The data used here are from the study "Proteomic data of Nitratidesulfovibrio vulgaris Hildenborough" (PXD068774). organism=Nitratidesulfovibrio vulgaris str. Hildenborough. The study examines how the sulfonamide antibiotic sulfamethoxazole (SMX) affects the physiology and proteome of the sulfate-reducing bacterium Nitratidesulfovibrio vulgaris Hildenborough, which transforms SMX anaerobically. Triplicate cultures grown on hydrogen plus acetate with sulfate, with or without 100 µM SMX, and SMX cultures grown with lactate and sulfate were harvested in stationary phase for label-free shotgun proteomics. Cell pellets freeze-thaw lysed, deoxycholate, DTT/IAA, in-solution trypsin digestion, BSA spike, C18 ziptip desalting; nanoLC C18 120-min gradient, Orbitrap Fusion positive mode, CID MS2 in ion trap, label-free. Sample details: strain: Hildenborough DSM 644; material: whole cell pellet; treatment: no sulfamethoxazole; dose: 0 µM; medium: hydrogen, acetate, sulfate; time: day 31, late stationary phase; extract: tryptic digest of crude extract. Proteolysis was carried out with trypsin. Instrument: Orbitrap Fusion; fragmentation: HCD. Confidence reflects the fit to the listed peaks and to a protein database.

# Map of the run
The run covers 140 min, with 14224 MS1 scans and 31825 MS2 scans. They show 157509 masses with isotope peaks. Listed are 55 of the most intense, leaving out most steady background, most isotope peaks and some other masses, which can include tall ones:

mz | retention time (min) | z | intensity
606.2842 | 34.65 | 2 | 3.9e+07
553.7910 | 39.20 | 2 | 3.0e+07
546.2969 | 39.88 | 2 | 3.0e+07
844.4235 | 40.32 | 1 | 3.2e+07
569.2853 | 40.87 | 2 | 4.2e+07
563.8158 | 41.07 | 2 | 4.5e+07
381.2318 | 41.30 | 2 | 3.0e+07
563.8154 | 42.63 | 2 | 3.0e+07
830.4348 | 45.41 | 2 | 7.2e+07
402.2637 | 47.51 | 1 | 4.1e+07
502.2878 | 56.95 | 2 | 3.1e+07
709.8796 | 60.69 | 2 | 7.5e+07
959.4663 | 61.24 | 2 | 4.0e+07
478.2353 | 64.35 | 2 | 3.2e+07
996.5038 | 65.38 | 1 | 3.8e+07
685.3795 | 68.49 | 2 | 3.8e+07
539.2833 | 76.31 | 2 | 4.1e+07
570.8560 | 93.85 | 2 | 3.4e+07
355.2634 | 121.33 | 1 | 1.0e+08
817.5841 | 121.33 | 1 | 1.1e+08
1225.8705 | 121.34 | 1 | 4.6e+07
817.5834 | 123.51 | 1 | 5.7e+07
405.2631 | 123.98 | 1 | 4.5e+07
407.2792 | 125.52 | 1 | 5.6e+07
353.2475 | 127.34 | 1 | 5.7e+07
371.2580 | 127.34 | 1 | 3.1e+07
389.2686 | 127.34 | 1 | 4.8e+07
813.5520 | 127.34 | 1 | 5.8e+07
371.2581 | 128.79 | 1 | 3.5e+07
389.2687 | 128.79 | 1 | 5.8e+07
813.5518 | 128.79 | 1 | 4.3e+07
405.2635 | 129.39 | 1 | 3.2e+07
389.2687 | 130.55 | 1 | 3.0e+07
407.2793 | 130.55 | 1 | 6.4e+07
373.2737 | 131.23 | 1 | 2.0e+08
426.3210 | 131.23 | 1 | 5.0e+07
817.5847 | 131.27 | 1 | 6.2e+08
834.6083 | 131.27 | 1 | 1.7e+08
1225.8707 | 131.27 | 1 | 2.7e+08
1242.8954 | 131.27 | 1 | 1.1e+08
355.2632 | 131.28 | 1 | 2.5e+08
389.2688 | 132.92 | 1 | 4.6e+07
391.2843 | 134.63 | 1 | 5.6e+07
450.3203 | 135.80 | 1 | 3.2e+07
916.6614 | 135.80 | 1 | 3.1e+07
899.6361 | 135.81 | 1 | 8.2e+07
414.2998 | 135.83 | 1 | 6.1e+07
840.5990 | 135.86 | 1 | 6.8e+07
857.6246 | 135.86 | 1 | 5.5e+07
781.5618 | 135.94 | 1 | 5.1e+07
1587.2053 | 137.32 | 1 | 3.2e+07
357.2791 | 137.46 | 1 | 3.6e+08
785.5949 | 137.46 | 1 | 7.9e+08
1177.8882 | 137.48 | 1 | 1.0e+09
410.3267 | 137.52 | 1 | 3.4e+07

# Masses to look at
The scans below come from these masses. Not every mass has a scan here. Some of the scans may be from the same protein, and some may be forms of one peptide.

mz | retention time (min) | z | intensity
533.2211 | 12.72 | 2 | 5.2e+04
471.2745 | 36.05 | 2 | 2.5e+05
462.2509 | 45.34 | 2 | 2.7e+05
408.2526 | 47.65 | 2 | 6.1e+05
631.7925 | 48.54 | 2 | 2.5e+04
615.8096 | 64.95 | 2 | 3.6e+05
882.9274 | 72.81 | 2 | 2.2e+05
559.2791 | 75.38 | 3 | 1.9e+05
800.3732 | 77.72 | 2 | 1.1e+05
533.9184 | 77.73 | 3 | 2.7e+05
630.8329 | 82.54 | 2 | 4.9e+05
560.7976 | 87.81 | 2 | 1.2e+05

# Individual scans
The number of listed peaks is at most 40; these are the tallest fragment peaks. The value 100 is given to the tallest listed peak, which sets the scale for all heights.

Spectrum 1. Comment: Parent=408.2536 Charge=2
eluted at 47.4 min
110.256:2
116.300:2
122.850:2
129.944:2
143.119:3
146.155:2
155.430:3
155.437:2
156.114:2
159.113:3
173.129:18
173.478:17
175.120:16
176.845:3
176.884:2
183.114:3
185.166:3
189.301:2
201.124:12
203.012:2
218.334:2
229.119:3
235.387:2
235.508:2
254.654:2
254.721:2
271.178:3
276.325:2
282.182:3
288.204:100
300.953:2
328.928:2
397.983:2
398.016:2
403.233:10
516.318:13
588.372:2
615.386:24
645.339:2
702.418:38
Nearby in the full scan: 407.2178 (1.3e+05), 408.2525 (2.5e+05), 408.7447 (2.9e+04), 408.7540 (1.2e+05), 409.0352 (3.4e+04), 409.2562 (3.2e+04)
Peak identities: 175.120 is y1 +R; 288.204 is y2 +I; 403.233 is y3 +D; 516.318 is y4 +I; 615.386 is y5 +V; 702.418 is y6 +S; 201.124 is b2 +LS; 271.178 is y2-NH3; 183.114 is b2-H2O; 282.182 is b3-H2O; 173.129 is a2; 229.119 is ID internal
Candidate sequences:
* LSVIDIR [99%]
Source protein: Thiosulfate reductase, putative (DVU_0173, Q72FP0)

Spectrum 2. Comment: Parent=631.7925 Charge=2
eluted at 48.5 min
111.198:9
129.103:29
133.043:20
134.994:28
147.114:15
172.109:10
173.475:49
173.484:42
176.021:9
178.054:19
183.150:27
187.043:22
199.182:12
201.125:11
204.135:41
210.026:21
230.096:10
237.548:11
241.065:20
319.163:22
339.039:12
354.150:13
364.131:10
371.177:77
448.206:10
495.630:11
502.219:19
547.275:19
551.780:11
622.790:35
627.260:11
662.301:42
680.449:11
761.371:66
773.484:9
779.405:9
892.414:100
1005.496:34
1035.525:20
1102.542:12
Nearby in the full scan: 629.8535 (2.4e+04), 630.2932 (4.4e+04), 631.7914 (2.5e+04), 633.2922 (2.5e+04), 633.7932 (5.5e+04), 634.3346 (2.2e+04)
Peak identities: 147.114 is y1 +K; 204.135 is y2 +G; 319.163 is y3 +D; 448.206 is y4 +E; 547.275 is y5 +V; 662.301 is y6 +D; 761.371 is y7 +V; 892.414 is y8 +M; 1005.496 is y9 +I; 1102.542 is y10 +P; 551.780 is y10^2; 371.177 is b3 +C[Carbamidomethyl]PI; 502.219 is b4 +M; 129.103 is y1-H2O; 133.043 is a1; 230.096 is a2; 622.790 is prec-H2O^2
Candidate sequences:
* C[Carbamidomethyl]PIMVDVEDGK [99%]
Source protein: Thiosulfate reductase, putative (DVU_0173, Q72FP0)

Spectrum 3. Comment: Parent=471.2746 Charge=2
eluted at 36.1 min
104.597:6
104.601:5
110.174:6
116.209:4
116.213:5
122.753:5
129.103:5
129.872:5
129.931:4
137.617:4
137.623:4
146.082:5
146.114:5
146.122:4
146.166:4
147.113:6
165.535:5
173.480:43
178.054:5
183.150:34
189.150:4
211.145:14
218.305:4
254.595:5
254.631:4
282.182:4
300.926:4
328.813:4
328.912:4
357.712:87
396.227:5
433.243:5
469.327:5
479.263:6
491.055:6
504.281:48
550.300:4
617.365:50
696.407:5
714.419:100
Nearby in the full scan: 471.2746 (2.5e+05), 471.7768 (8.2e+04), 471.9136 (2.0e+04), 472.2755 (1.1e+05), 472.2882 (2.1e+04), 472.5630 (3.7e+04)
Peak identities: 147.113 is y1 +K; 433.243 is y4 +NTA; 504.281 is y5 +A; 617.365 is y6 +L; 714.419 is y7 +P; 357.712 is y7^2; 129.103 is y1-H2O; 696.407 is y7-H2O; 183.150 is LP-CO internal; 211.145 is LP internal; 282.182 is PLA internal; 396.227 is PLAN internal
Candidate sequences:
* GGLPLANTAK [99%]
Source protein: Thiosulfate reductase, putative (DVU_0173, Q72FP0)

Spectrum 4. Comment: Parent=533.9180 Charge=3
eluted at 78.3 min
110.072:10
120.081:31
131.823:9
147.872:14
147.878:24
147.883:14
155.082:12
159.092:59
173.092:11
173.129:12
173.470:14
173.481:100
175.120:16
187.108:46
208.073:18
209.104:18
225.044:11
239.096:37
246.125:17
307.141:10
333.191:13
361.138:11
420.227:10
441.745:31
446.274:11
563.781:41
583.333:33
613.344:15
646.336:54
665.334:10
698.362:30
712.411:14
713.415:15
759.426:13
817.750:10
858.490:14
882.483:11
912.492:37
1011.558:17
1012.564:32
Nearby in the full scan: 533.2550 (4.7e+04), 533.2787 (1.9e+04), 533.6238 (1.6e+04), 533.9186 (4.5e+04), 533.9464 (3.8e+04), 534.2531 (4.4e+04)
Peak identities: 175.120 is y1 +R; 333.191 is y3 +AS; 446.274 is y4 +I; 583.333 is y5 +H; 698.362 is y6 +D; 882.483 is y8 +AL; 441.745 is y8^2; 563.781 is y10^2 +DE; 173.092 is a2; 110.072 is Imm-H; 159.092 is Imm-W
Candidate sequences:
* EASWDEALDHIASR [99%]
Source protein: Thiosulfate reductase, putative (DVU_0173, Q72FP0)
Looks chimeric with: ISDSAIVEAVTLSHR, charge 3, m/z 533.29; its peaks: 613.344 is y5; 712.411 is y6; 912.492 is y8; 1011.558 is y9

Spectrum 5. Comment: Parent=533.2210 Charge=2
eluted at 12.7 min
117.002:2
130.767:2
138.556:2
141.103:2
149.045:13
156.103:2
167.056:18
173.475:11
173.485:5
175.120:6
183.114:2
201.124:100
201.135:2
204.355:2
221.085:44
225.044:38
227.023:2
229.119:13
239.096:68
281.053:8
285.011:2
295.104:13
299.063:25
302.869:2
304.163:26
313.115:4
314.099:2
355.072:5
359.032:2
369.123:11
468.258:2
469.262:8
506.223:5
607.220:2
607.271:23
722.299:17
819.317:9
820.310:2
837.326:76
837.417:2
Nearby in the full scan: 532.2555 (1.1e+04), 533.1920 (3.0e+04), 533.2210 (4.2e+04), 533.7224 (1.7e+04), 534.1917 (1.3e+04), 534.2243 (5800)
Peak identities: 175.120 is y1 +R; 304.163 is y2 +E; 506.223 is y4 +SD; 607.271 is y5 +T; 722.299 is y6 +D; 837.326 is y7 +D; 229.119 is b2 +DI; 819.317 is y7-H2O; 201.124 is a2
Candidate sequences:
* DIDDTSDER [99%]
Source protein: Uncharacterized protein (Dvul_0781, A0A0H3A697)

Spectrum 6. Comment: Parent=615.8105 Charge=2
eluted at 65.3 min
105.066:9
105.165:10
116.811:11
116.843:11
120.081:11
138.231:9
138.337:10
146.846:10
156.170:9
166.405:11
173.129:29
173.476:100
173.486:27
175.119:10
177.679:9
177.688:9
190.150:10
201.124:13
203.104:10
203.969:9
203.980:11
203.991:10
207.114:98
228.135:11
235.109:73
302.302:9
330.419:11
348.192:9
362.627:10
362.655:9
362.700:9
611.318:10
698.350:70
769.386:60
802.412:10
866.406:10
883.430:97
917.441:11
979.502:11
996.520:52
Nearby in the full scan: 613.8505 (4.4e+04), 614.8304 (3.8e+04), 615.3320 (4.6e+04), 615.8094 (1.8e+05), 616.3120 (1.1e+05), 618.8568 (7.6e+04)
Peak identities: 175.119 is y1 +R; 611.318 is y5; 698.350 is y6 +S; 769.386 is y7 +A; 883.430 is y8 +N; 996.520 is y9 +L; 235.109 is b2 +SF; 348.192 is b3 +L; 866.406 is y8-NH3; 207.114 is a2; 228.135 is LN internal; 120.081 is Imm-F
Candidate sequences:
* SFLNASTSFTR [99%]
Source protein: Uncharacterized protein (Dvul_0781, A0A0H3A697)

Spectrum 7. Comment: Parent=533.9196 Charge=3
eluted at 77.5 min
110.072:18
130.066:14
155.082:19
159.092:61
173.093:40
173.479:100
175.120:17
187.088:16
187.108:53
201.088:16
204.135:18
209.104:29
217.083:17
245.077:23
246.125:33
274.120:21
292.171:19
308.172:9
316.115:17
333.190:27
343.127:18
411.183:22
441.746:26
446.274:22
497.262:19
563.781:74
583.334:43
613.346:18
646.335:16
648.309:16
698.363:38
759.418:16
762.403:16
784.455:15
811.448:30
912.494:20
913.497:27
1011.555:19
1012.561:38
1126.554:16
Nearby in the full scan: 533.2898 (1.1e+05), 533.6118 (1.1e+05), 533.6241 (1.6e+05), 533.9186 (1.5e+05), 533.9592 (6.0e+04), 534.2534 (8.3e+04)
Same precursor as scan 4. Recurring here: that scan's y1, y3, y4, y5, y6, y8^2 and y10^2.
Peak identities: 175.120 is y1 +R; 333.190 is y3 +AS; 446.274 is y4 +I; 583.334 is y5 +H; 292.171 is y5^2; 698.363 is y6 +D; 811.448 is y7 +L; 441.746 is y8^2 +A; 1126.554 is y10 +DE; 563.781 is y10^2; 201.088 is b2 +EA; 497.262 is y9-H2O^2; 648.309 is y11-NH3^2; 173.093 is a2; 217.083 is DE-CO internal; 245.077 is DE internal; 246.125 is SW-CO internal; 274.120 is SW internal; 316.115 is DEA internal; 110.072 is Imm-H; 159.092 is Imm-W
Candidate sequences:
* EASWDEALDHIASR [99%]
Source protein: Thiosulfate reductase, putative (DVU_0173, Q72FP0)

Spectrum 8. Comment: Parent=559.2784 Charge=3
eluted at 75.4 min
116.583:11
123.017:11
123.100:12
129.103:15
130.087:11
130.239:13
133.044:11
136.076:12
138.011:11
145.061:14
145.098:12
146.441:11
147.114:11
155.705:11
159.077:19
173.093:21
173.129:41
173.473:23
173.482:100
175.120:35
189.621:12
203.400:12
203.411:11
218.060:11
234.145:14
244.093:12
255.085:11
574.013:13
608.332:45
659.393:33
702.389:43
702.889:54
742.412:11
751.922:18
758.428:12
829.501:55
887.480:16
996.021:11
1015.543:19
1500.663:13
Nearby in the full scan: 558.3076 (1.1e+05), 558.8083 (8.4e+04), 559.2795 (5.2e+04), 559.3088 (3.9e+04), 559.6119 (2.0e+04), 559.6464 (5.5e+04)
Peak identities: 175.120 is y1 +R; 758.428 is y6; 887.480 is y7 +E; 1015.543 is y8 +Q; 608.332 is y10^2 +SL; 145.061 is b2 +SG; 133.044 is Imm-C(cam)
Candidate sequences:
* SGGC[Carbamidomethyl]VSLQEHFVTVR [90%]
Source protein: Thiosulfate reductase, putative (DVU_0173, Q72FP0)

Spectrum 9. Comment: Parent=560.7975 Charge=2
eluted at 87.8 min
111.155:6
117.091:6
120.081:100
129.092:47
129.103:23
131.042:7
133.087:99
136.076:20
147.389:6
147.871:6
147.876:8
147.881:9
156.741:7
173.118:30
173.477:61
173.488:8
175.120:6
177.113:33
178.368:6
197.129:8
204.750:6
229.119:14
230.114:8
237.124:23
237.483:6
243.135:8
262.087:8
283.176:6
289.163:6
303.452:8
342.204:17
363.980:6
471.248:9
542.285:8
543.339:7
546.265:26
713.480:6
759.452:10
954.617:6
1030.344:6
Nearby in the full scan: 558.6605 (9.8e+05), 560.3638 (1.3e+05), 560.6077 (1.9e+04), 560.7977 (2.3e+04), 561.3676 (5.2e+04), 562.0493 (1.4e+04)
Peak identities: 237.124 is y2 +FA; 229.119 is b2 +LD; 342.204 is b3 +I; 471.248 is DIIE internal; 120.081 is Imm-F
Candidate sequences:
* LDIIEATQFA [45%]
* another sequence or form [55%]
Source protein: Uncharacterized protein (Dvul_0781, A0A0H3A697), if the peptide is right

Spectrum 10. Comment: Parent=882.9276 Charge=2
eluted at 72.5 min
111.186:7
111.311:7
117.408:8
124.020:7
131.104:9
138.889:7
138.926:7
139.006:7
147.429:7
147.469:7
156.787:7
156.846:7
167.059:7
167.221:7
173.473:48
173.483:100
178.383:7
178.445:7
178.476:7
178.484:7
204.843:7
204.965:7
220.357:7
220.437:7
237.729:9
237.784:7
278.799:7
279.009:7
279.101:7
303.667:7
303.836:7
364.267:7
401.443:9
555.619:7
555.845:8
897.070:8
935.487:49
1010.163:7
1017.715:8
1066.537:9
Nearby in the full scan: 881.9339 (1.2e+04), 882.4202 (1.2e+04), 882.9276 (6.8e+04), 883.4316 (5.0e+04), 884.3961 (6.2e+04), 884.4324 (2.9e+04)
Peak identities: 935.487 is y9; 1066.537 is y10 +M
Candidate sequences:
* GVADQDLMPGGLSVYDK [60%]
* another sequence or form [40%]
Source protein: Thiosulfate reductase, putative (DVU_0173, Q72FP0), if the peptide is right

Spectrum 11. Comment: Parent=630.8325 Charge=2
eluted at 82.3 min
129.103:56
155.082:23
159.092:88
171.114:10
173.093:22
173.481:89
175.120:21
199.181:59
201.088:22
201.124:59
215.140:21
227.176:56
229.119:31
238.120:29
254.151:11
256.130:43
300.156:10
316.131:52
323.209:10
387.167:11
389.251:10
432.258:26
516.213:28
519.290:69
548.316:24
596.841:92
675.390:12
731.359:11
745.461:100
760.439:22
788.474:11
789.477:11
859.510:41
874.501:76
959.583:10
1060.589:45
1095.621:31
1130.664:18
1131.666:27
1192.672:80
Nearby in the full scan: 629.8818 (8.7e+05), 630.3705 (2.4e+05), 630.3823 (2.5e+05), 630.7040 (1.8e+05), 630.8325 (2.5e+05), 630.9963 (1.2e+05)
Peak identities: 175.120 is y1 +R; 432.258 is y4 +GLS; 519.290 is y5 +S; 745.461 is y7 +II; 874.501 is y8 +E; 1060.589 is y9 +W; 201.088 is b2 +AE; 387.167 is b3 +W; 516.213 is b4 +E; 173.093 is a2; 159.092 is Imm-W
Candidate sequences:
* AEWEIISGLSR [99%]
Source protein: Thiosulfate reductase, putative (DVU_0173, Q72FP0)

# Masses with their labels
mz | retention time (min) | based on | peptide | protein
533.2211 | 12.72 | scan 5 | DIDDTSDER | Uncharacterized protein (A0A0H3A697)
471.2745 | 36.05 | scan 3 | GGLPLANTAK | Thiosulfate reductase, putative (Q72FP0)
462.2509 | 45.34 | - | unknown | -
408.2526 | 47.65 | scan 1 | LSVIDIR | Thiosulfate reductase, putative (Q72FP0)
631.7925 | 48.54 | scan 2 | C[Carbamidomethyl]PIMVDVEDGK | Thiosulfate reductase, putative (Q72FP0)
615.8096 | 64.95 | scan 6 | SFLNASTSFTR | Uncharacterized protein (A0A0H3A697)
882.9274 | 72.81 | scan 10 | GVADQDLMPGGLSVYDK (uncertain) | Thiosulfate reductase, putative (Q72FP0), if the peptide is right
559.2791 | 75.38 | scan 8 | SGGC[Carbamidomethyl]VSLQEHFVTVR | Thiosulfate reductase, putative (Q72FP0)
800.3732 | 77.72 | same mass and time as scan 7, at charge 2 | EASWDEALDHIASR | Thiosulfate reductase, putative (Q72FP0)
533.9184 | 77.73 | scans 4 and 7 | EASWDEALDHIASR | Thiosulfate reductase, putative (Q72FP0)
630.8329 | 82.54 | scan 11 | AEWEIISGLSR | Thiosulfate reductase, putative (Q72FP0)
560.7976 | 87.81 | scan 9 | LDIIEATQFA (only a guess) | Uncharacterized protein (A0A0H3A697), if the peptide is right

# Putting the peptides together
- Scans 1, 2, 3, 4, 7, 8 and 11: 6 peptides of Thiosulfate reductase, putative (DVU_0173, Q72FP0). These scans cover residues 53-63, 113-126, 229-235, 358-367, 506-516 and 714-728 of its 733 residues. Scan 10 may belong here too.
- Scans 5 and 6: 2 peptides of Uncharacterized protein (Dvul_0781, A0A0H3A697). These scans cover residues 2-12 and 38-46 of its 204 residues. Scan 9 may belong here too.